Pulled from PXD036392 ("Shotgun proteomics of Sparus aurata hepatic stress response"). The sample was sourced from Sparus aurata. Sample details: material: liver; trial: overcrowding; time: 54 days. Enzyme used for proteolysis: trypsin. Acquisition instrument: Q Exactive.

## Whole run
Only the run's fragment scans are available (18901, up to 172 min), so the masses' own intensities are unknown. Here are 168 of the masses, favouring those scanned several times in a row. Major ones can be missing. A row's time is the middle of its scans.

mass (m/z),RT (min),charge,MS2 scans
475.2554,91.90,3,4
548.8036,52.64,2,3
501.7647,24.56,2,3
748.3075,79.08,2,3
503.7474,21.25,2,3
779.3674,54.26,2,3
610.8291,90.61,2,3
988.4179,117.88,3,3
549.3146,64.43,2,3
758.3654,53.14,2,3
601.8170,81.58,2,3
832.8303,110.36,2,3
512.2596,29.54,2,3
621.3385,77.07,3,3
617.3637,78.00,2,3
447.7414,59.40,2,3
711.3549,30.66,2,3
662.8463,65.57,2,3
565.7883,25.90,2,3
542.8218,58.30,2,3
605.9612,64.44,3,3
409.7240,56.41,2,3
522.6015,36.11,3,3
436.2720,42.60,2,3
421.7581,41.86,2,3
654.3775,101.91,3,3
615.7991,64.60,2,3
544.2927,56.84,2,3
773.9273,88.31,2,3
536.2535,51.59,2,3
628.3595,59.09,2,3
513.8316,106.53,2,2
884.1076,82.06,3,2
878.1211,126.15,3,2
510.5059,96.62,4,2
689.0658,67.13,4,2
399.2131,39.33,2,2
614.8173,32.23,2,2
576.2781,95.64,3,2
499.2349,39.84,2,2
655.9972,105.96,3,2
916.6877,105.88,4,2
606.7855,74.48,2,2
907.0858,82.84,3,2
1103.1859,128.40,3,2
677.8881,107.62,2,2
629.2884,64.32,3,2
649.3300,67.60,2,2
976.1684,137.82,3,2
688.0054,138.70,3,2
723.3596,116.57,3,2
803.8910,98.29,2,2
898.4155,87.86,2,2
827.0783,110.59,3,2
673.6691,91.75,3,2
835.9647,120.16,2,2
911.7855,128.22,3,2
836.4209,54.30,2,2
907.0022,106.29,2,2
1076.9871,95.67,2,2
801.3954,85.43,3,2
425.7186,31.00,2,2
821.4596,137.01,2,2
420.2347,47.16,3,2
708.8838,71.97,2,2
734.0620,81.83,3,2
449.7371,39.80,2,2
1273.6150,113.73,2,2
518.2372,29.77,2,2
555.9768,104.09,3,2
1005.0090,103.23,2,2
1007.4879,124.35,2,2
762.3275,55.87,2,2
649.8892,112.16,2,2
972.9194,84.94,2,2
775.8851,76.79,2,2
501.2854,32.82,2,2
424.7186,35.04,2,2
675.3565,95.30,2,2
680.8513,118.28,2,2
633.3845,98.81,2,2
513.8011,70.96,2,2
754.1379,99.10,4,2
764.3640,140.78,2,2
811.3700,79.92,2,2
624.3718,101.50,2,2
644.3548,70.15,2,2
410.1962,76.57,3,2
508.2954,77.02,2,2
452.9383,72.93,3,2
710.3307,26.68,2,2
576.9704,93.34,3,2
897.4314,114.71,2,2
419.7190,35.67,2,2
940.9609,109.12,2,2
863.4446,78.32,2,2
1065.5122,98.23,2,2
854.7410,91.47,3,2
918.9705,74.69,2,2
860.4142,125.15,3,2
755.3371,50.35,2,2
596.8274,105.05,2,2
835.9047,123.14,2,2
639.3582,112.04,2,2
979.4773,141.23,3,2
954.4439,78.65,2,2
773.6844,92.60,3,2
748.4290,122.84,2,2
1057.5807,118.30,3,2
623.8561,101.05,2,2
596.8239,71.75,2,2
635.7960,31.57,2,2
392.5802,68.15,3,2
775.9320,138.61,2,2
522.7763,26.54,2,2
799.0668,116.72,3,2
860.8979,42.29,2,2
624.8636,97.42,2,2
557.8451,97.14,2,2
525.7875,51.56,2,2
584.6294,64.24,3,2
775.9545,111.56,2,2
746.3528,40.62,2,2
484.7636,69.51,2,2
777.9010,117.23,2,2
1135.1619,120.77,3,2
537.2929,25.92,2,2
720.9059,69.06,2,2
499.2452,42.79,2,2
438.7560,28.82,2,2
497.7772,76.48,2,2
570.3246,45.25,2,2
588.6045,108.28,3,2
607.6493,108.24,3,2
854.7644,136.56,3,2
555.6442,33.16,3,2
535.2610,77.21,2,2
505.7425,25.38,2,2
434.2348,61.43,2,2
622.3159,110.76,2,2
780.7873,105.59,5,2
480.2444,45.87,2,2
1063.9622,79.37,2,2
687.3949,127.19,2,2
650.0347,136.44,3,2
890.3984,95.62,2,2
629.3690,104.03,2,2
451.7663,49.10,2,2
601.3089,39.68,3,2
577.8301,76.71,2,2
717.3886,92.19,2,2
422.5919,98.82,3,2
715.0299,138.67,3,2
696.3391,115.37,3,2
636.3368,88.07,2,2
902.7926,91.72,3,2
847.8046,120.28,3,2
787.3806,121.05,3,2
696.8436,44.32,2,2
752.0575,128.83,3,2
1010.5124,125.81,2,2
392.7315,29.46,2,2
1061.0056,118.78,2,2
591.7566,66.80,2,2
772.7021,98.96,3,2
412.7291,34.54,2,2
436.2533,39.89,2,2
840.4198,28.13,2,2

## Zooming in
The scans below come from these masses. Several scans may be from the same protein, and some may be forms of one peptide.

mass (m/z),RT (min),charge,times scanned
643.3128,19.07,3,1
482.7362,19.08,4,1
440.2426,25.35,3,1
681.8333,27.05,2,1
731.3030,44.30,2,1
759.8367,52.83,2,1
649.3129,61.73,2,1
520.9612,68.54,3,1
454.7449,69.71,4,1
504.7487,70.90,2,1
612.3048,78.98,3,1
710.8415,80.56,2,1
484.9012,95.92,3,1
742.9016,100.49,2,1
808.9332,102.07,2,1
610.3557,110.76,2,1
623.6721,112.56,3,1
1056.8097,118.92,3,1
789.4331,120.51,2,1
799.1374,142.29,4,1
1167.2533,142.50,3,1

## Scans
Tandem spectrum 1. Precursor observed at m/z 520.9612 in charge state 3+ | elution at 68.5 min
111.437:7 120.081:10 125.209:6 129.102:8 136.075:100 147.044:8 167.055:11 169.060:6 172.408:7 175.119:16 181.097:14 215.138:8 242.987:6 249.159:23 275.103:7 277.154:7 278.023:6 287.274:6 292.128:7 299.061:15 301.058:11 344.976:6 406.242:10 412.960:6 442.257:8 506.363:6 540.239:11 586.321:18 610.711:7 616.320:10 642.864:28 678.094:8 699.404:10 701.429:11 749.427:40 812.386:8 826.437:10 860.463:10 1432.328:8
Fragment ions: 175.12 [y1 +R] | 616.32 [y5] | 586.32 [y11^2] | 642.86 [y12^2 +L] | 699.40 [y13^2 +L] | 277.15 [b2 +YL] | 826.44 [y7-NH3] | 249.16 [a2] | 136.08 [immonium Y]
Call: YLLGTAVARPC(+57.02)IAR, probability 0.90
Source protein: Argininosuccinate synthase (ASS1, A0A671YST2)

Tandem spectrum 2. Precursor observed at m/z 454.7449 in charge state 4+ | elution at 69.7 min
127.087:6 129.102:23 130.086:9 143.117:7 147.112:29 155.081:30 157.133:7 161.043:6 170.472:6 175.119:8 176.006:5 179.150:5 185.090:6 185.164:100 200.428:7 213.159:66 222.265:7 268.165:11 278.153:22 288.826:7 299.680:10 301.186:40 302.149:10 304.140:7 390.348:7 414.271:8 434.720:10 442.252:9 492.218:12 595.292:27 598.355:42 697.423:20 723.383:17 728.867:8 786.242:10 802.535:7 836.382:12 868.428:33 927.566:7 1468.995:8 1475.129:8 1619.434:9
Fragment ions: 147.11 [y1 +K] | 278.15 [y2 +M] | 868.43 [y7] | 434.72 [y7^2] | 595.29 [y10^2 +PSH] | 728.87 [y13^2 +PGL] | 213.16 [b2 +VI] | 129.10 [y1-H2O] | 130.09 [y1-NH3] | 185.16 [a2] | 127.09 [int PG-CO] | 155.08 [int PG] | 185.09 [int PS] | 268.17 [int PGL] | 302.15 [int FPG] | 492.22 [int PQHE]
Call: VIFPGLPSHPQHEVMK, probability 0.90
Source protein: Cystathionine gamma-lyase (CTH, A0A671Z3I2)

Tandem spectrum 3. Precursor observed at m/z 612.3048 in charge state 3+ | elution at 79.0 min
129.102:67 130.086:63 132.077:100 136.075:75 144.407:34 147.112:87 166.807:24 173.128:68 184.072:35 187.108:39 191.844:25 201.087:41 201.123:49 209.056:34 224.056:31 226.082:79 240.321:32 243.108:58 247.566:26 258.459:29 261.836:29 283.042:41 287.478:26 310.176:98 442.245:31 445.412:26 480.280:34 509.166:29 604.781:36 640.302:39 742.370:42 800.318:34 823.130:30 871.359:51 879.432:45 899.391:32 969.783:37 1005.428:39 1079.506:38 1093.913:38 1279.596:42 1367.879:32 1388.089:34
Fragment ions: 147.11 [y1 +K] | 310.18 [y2 +Y] | 480.28 [y4 +AV] | 742.37 [y6 +FD] | 879.43 [y7 +H] | 1079.51 [y9 +AE] | 604.78 [y10^2 +E] | 1279.60 [y11 +A] | 640.30 [y11^2] | 243.11 [b2 +NQ] | 129.10 [y1-H2O] | 130.09 [y1-NH3] | 226.08 [b2-NH3] | 136.08 [immonium Y]
Call: NQLTVAEAEHFDAVYK, probability 0.99
Source protein: Sulfotransferase (LOC115570925, A0A671VI54)

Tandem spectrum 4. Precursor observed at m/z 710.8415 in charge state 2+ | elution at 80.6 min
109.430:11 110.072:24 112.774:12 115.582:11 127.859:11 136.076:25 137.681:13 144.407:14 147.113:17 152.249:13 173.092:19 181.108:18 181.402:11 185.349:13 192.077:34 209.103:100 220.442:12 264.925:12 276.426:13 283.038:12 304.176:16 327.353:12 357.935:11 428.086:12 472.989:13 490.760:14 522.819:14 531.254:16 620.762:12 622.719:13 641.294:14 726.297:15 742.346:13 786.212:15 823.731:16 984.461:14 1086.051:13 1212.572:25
Fragment ions: 147.11 [y1 +K] | 641.29 [y5] | 742.35 [y6 +T] | 984.46 [y8 +IE] | 1212.57 [y10 +LD] | 209.10 [b2 +AH] | 304.18 [b3-H2O] | 181.11 [a2] | 110.07 [immonium H]
Call: AHLDIETFTMDK, probability 0.90
Source protein: Argininosuccinate synthase (ASS1, A0A671YST2)

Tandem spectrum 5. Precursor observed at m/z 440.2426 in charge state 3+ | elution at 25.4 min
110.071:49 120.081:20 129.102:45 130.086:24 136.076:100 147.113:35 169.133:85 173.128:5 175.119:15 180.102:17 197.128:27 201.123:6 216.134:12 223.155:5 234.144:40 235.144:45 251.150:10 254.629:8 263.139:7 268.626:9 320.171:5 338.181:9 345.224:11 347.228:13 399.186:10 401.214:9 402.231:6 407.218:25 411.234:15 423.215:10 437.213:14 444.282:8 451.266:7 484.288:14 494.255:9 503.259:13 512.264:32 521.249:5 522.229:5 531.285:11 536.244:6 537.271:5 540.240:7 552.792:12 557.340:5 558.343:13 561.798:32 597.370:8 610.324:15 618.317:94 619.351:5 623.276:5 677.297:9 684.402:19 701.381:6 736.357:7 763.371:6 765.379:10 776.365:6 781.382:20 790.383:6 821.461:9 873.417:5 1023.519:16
Fragment ions: 147.11 [y1 +K] | 234.14 [y2 +S] | 347.23 [y3 +L] | 484.29 [y4 +H] | 597.37 [y5 +L] | 684.40 [y6 +S] | 821.46 [y7 +H] | 411.23 [y7^2] | 1023.52 [y9 +SD] | 512.26 [y9^2] | 561.80 [y10^2 +V] | 610.32 [y11^2 +P] | 407.22 [y11^3] | 197.13 [b2 +VP] | 129.10 [y1-H2O] | 130.09 [y1-NH3] | 216.13 [y2-H2O] | 402.23 [y7-H2O^2] | 503.26 [y9-H2O^2] | 552.79 [y10-H2O^2] | 169.13 [a2] | 173.13 [int SL-CO] | 201.12 [int SL] | 223.16 [int LH-CO] | 251.15 [int LH] | 320.17 [int HSL-H2O] | 338.18 [int HSL] | 399.19 [int PVSD] | 451.27 [int SLHL] | 536.24 [int PVSDH] | 623.28 [int PVSDHS] | 110.07 [immonium H]
Call: VPVSDHSLHLSK, probability 0.99
Source protein: thioredoxin-dependent peroxiredoxin (PRDX4, A0A671TQ81)

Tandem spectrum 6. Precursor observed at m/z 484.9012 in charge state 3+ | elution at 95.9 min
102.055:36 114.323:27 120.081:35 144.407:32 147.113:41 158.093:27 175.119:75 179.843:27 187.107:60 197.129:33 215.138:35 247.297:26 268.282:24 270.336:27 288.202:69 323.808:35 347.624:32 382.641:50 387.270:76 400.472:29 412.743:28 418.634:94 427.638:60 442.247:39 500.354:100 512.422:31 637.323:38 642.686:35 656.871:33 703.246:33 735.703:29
Fragment ions: none
Call: not identified

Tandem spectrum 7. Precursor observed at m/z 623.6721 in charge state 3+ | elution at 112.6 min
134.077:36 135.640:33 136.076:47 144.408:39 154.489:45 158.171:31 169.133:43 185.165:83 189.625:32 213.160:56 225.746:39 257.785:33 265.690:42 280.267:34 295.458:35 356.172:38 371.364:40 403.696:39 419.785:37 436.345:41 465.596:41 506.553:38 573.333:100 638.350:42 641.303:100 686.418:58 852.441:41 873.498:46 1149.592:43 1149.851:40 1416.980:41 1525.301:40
Fragment ions: 573.33 [y5] | 686.42 [y6 +I] | 1149.59 [y9 +NYW] | 213.16 [b2 +IV] | 185.17 [a2] | 136.08 [immonium Y]
Call: IVEIQHNYWIGLVER, probability 0.90
Source protein: Asialoglycoprotein receptor-like 1 (LOC115581781, A0A671X8R6)

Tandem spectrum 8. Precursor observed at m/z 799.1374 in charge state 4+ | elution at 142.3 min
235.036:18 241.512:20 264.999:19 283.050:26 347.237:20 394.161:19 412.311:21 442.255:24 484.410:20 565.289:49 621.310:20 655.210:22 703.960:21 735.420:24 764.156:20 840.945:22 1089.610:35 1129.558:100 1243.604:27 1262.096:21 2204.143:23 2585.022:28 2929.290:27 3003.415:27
Fragment ions: 1129.56 [y10] | 565.29 [y10^2] | 1243.60 [y11 +N]
Call: DVFTSSFHYYGIASYLVNPGSQSEFLHK, probability 0.60
Source protein: Sulfotransferase (LOC115570925, A0A671VI54), if the peptide is right

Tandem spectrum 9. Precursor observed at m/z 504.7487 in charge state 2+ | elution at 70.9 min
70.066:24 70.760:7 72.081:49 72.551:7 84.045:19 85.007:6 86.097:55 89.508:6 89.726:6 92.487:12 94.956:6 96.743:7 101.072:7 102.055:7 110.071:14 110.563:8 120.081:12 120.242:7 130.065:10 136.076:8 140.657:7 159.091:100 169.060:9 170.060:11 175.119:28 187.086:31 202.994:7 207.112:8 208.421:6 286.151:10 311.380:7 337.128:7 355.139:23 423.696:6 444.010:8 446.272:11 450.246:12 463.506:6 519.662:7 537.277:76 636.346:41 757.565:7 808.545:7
Fragment ions: 175.12 [y1 +R] | 450.25 [y3 +FQ] | 537.28 [y4 +S] | 636.35 [y5 +V] | 286.15 [y2-NH3] | 169.06 [b2-H2O] | 355.14 [b3-H2O] | 102.06 [a1] | 72.08 [immonium V] | 84.05 [immonium E-H2O] | 101.07 [immonium Q] | 120.08 [immonium F] | 159.09 [immonium W]
Call: EGWVSFQR, probability 0.98
Source protein: Asialoglycoprotein receptor-like 1 (LOC115581781, A0A671X8R6)

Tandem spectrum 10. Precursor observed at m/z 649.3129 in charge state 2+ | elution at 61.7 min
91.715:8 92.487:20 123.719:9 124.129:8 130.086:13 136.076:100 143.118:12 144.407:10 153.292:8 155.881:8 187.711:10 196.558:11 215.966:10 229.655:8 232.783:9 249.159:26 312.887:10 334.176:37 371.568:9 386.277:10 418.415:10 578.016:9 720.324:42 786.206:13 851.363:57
Fragment ions: 720.32 [y7] | 851.36 [y8 +M] | 334.18 [b3 +GLY] | 143.12 [a2] | 136.08 [immonium Y]
Call: GLYIMGGNTESR, probability 0.90
Source protein: Si:dkey-4e7.3 (si:dkey-4e7.3, A0A671XPV5)

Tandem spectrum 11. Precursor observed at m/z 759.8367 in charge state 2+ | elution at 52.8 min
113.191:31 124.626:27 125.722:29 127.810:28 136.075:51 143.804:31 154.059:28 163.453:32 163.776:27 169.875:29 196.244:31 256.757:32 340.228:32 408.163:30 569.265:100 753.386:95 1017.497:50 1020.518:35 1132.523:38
Fragment ions: 569.27 [y5] | 753.39 [y7 +AI] | 1017.50 [y9 +TY] | 1132.52 [y10 +D] | 136.08 [immonium Y]
Call: EEQDTYAIGSYSR, probability 0.90
Source protein: acetyl-CoA C-acetyltransferase (ACAT1, A0A671W9A2)

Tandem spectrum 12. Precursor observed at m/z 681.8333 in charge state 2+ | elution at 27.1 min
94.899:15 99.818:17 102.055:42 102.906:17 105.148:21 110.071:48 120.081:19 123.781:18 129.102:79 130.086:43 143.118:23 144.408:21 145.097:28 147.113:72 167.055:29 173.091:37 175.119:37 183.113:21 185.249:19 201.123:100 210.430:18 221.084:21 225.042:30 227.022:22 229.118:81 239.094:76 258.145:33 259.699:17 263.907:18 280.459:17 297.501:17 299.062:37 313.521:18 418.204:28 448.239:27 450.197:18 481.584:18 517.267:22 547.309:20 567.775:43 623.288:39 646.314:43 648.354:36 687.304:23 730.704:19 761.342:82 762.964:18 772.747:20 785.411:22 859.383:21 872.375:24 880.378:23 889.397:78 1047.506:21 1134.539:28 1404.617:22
Fragment ions: 147.11 [y1 +K] | 448.24 [y4 +TAE] | 547.31 [y5 +V] | 648.35 [y6 +T] | 785.41 [y7 +H] | 1047.51 [y9 +DF] | 1134.54 [y10 +S] | 567.78 [y10^2] | 229.12 [b2 +VE] | 129.10 [y1-H2O] | 130.09 [y1-NH3] | 258.15 [y2-H2O] | 623.29 [y11-H2O^2] | 201.12 [a2] | 102.06 [immonium E] | 110.07 [immonium H] | 120.08 [immonium F]
Call: VESDFHTVTAEK, probability 0.99
Source protein: Si:dkey-12e7.4 (LOC115586022, A0A671TX44)
Probably mixed in: ATSDVQDEVQDR/2 at m/z 681.81, with 173.09 [b2] | 175.12 [y1] | 418.20 [y3] | 646.31 [y5] | 761.34 [y6] | 889.40 [y7]

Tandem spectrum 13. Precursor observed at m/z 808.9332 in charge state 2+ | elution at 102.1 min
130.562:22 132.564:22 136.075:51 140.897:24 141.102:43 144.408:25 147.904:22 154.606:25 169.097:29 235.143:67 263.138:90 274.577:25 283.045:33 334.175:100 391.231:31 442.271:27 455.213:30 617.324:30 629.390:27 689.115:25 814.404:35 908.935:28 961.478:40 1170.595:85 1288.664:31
Fragment ions: 617.32 [y5] | 1170.60 [y10] | 263.14 [b2 +VY] | 334.18 [b3 +A] | 235.14 [a2] | 455.21 [int LPED] | 136.08 [immonium Y]
Call: VYALPEDLVEVNQK, probability 0.65
Source protein: Plastin-3 (LOC115568982, A0A671WPF7), if the peptide is right

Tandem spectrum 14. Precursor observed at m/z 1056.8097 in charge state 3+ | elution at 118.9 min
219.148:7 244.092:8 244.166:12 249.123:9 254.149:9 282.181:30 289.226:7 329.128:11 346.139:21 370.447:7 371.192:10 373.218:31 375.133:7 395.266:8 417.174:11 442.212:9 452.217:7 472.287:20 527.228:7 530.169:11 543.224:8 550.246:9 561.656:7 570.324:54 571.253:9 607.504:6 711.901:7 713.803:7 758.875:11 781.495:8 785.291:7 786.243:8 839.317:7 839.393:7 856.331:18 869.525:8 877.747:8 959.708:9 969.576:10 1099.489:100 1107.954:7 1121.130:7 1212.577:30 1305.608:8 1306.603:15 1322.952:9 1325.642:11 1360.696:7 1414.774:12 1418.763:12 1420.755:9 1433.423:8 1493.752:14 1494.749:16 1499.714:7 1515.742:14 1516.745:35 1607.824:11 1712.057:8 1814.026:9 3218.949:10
Fragment ions: none
Call: no peptide assigned
Part of the spectrum fits: ENM(+15.99)IGMSFTNTSPLVVPTR/2 at m/z 1055.52, with 244.09 [b2] | 373.22 [y3] | 472.29 [y4] | 781.50 [y7] | 969.58 [y9] | 1418.76 [y13]

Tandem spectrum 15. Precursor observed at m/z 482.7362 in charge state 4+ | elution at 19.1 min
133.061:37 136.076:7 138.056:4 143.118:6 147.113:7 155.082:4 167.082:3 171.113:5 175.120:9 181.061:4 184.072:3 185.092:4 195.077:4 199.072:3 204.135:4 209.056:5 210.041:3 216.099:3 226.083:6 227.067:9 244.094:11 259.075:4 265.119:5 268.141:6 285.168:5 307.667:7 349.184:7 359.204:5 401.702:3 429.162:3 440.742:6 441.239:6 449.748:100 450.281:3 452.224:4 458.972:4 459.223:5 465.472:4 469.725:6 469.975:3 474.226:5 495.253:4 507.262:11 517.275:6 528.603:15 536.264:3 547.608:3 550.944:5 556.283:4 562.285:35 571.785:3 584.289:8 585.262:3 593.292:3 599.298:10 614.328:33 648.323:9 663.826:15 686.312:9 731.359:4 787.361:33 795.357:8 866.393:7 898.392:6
Fragment ions: 175.12 [y1 +R] | 349.18 [y3 +SS] | 517.28 [y5 +PA] | 614.33 [y6 +P] | 307.67 [y6^2] | 449.75 [y8^2 +QR] | 507.26 [y9^2 +D] | 571.79 [y10^2 +E] | 663.83 [y12^2 +PS] | 528.60 [y14^3 +TR] | 562.29 [y15^3 +T] | 244.09 [b2 +DQ] | 440.74 [y8-H2O^2] | 441.24 [y8-NH3^2] | 226.08 [b2-H2O] | 227.07 [b2-NH3] | 429.16 [b4-NH3] | 585.26 [b5-NH3] | 898.39 [b8-NH3] | 216.10 [a2] | 167.08 [int PS-H2O] | 185.09 [int PS] | 285.17 [int QR] | 359.20 [int TTR]
Call: DQTTRPSEDQRPPASSR, probability 0.98
Source protein: Replication stress response regulator SDE2 (sde2, A0A671TH86)

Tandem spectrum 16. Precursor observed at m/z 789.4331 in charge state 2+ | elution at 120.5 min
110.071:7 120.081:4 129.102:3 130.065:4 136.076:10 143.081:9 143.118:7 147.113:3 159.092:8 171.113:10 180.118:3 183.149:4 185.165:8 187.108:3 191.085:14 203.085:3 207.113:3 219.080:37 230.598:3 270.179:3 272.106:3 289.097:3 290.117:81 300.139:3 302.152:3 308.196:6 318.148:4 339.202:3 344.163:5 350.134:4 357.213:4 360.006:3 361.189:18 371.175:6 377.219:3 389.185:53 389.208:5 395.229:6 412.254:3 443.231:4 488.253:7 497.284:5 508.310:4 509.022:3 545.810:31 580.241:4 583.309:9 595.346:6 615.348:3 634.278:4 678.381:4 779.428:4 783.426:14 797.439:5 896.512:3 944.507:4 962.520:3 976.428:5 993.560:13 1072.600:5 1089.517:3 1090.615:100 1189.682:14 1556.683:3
Fragment ions: 147.11 [y1 +K] | 395.23 [y3 +TF] | 583.31 [y5 +ST] | 783.43 [y7 +SL] | 896.51 [y8 +I] | 993.56 [y9 +P] | 497.28 [y9^2] | 1090.62 [y10 +P] | 545.81 [y10^2] | 1189.68 [y11 +V] | 595.35 [y11^2] | 219.08 [b2 +SM] | 290.12 [b3 +A] | 389.19 [b4 +V] | 488.25 [b5 +V] | 129.10 [y1-H2O] | 377.22 [y3-H2O] | 678.38 [y6-H2O] | 1072.60 [y10-H2O] | 272.11 [b3-H2O] | 371.18 [b4-H2O] | 191.09 [a2] | 361.19 [a4] | 143.12 [int AV-CO] | 171.11 [int AV] | 203.09 [int MA] | 270.18 [int AVV] | 302.15 [int MAV] | 308.20 [int PPI] | 508.31 [int PPISL] | 120.08 [immonium F]
Call: SMAVVPPISLSTTFK, probability 0.99
Source protein: Cystathionine gamma-lyase (CTH, A0A671Z3I2)

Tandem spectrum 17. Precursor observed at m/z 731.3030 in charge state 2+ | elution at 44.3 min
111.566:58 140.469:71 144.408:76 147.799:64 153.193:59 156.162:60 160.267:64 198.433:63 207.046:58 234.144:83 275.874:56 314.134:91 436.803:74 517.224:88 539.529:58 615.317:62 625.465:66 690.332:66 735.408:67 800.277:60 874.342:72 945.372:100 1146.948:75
Fragment ions: 234.14 [y2 +SK] | 874.34 [y7] | 945.37 [y8 +A] | 517.22 [b5] | 314.13 [b3-H2O]
Call: (+42.01)-STTNAAC(+57.02)EGMYSK, probability 0.90
Source protein: CD209 antigen-like protein C (LOC115577058, A0A671TGU2)

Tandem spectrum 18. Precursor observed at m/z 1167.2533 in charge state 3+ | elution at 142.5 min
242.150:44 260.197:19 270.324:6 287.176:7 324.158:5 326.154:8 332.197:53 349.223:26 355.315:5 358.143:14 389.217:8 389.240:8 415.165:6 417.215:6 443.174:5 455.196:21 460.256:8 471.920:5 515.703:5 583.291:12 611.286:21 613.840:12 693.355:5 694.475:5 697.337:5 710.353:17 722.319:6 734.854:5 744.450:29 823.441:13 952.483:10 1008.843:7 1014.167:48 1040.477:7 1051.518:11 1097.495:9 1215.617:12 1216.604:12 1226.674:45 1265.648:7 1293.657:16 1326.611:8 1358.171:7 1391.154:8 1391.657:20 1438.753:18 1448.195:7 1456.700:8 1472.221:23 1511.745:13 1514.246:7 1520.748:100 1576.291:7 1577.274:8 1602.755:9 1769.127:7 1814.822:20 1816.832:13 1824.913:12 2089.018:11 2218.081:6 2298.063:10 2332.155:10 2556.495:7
Fragment ions: 260.20 [y2 +LK] | 389.24 [y3 +E] | 744.45 [y6 +LLE] | 1226.67 [y10] | 613.84 [y10^2] | 1438.75 [y12 +PD] | 1824.91 [y17] | 2089.02 [y19 +TY] | 2218.08 [y20 +E] | 1215.62 [y22^2 +VL] | 1293.66 [y24^2 +GV] | 1358.17 [y25^2 +E] | 1472.22 [y27^2 +PM] | 1520.75 [y28^2 +P] | 332.20 [b3 +AFL] | 460.26 [b4 +Q] | 1511.75 [y28-H2O^2] | 242.15 [int LQ] | 326.15 [int PPM] | 358.14 [int PME] | 389.22 [int FLQ] | 415.17 [int PMEG] | 455.20 [int PPME] | 611.29 [int PPMEGV] | 697.34 [int PDLLEE]
Call: AFLQPPMEGVVLETYGSGNAPDNRPDLLEELK, probability 0.90
Source protein: asparaginase (ASPG, A0A671UXT4)

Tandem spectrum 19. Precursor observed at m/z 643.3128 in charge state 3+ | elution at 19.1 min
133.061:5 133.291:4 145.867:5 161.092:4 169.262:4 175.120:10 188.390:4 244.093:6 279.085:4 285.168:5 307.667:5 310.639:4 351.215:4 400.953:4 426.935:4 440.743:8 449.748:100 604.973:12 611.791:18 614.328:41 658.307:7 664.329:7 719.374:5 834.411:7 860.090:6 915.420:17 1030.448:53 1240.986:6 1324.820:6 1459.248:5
Same neutral mass as scan 15, in a different charge state and at about the same time. Recurring here: that scan's b2, y1, y6, y6^2 and y8^2.
Fragment ions: 175.12 [y1 +R] | 614.33 [y6] | 307.67 [y6^2] | 449.75 [y8^2 +QR] | 604.97 [y16^3] | 244.09 [b2 +DQ] | 915.42 [b8] | 1030.45 [b9 +D] | 440.74 [y8-H2O^2] | 834.41 [y15-NH3^2] | 285.17 [int QR] | 351.22 [int RPP]
Call: DQTTRPSEDQRPPASSR, probability 0.90
Source protein: Replication stress response regulator SDE2 (sde2, A0A671TH86)

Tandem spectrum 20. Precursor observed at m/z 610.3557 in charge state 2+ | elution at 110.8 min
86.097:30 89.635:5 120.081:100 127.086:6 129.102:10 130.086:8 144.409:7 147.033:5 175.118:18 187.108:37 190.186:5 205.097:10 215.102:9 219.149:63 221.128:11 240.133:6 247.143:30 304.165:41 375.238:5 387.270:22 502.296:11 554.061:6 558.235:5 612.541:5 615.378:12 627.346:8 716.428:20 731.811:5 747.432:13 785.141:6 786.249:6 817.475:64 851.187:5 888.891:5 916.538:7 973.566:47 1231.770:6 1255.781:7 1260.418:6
Fragment ions: 175.12 [y1 +R] | 387.27 [y3 +IV] | 502.30 [y4 +D] | 615.38 [y5 +L] | 716.43 [y6 +T] | 817.48 [y7 +T] | 916.54 [y8 +V] | 973.57 [y9 +G] | 247.14 [b2 +VF] | 304.17 [b3 +G] | 219.15 [a2] | 205.10 [int FG] | 86.10 [immonium L/I] | 120.08 [immonium F]
Call: VFGVTTLDIVR, probability 0.99
Source protein: Malate dehydrogenase (MDH2, A0A671X6Z0)

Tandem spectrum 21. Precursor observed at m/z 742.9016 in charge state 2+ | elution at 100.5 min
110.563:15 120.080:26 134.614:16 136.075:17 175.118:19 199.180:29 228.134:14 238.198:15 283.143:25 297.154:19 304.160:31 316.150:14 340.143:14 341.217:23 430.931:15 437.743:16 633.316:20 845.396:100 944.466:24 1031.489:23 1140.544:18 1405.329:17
Fragment ions: 175.12 [y1 +R] | 304.16 [y2 +E] | 633.32 [y5 +TID] | 845.40 [y7 +PD] | 944.47 [y8 +V] | 1031.49 [y9 +S] | 341.22 [b3 +LIN] | 199.18 [a2] | 228.13 [int IN]
Call: LINLSVPDTIDER, probability 0.98
Source protein: Plastin-3 (LOC115568982, A0A671WPF7)

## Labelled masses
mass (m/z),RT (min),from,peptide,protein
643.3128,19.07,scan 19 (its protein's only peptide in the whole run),DQTTRPSEDQRPPASSR,sde2 (rests on one peptide)
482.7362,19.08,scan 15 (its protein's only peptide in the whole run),DQTTRPSEDQRPPASSR,sde2 (rests on one peptide)
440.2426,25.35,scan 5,VPVSDHSLHLSK,PRDX4
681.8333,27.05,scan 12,VESDFHTVTAEK,Si:dkey-12e7.4 (A0A671TX44)
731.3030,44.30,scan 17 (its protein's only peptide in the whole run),(+42.01)-STTNAAC(+57.02)EGMYSK,CD209 antigen-like protein C (A0A671TGU2) (rests on one peptide)
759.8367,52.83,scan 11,EEQDTYAIGSYSR,ACAT1
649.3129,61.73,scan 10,GLYIMGGNTESR,si:dkey-4e7.3
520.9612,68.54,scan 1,YLLGTAVARPC(+57.02)IAR,ASS1
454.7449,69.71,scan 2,VIFPGLPSHPQHEVMK,CTH
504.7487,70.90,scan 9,EGWVSFQR,Asialoglycoprotein receptor-like 1 (A0A671X8R6)
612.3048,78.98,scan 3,NQLTVAEAEHFDAVYK,Sulfotransferase (A0A671VI54)
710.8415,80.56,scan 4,AHLDIETFTMDK,ASS1
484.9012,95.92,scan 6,unassigned,-
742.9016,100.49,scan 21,LINLSVPDTIDER,Plastin-3 (A0A671WPF7)
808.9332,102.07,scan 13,VYALPEDLVEVNQK (uncertain),"Plastin-3 (A0A671WPF7), if the peptide is right"
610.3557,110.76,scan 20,VFGVTTLDIVR,MDH2
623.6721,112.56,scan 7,IVEIQHNYWIGLVER,Asialoglycoprotein receptor-like 1 (A0A671X8R6)
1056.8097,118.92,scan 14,unassigned,-
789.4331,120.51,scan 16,SMAVVPPISLSTTFK,CTH
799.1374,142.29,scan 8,DVFTSSFHYYGIASYLVNPGSQSEFLHK (uncertain),"Sulfotransferase (A0A671VI54), if the peptide is right"
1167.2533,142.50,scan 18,AFLQPPMEGVVLETYGSGNAPDNRPDLLEELK,ASPG

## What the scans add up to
- Scans 1 and 4: 2 peptides of Argininosuccinate synthase (ASS1, A0A671YST2). These scans cover residues 86-99 and 292-303 of its 412 residues.
- Scans 2 and 16: 2 peptides of Cystathionine gamma-lyase (CTH, A0A671Z3I2). These scans cover residues 40-54 and 296-311 of its 461 residues.
- Scans 7 and 9: 2 peptides of Asialoglycoprotein receptor-like 1 (LOC115581781, A0A671X8R6). These scans cover residues 123-130 and 171-185 of its 254 residues.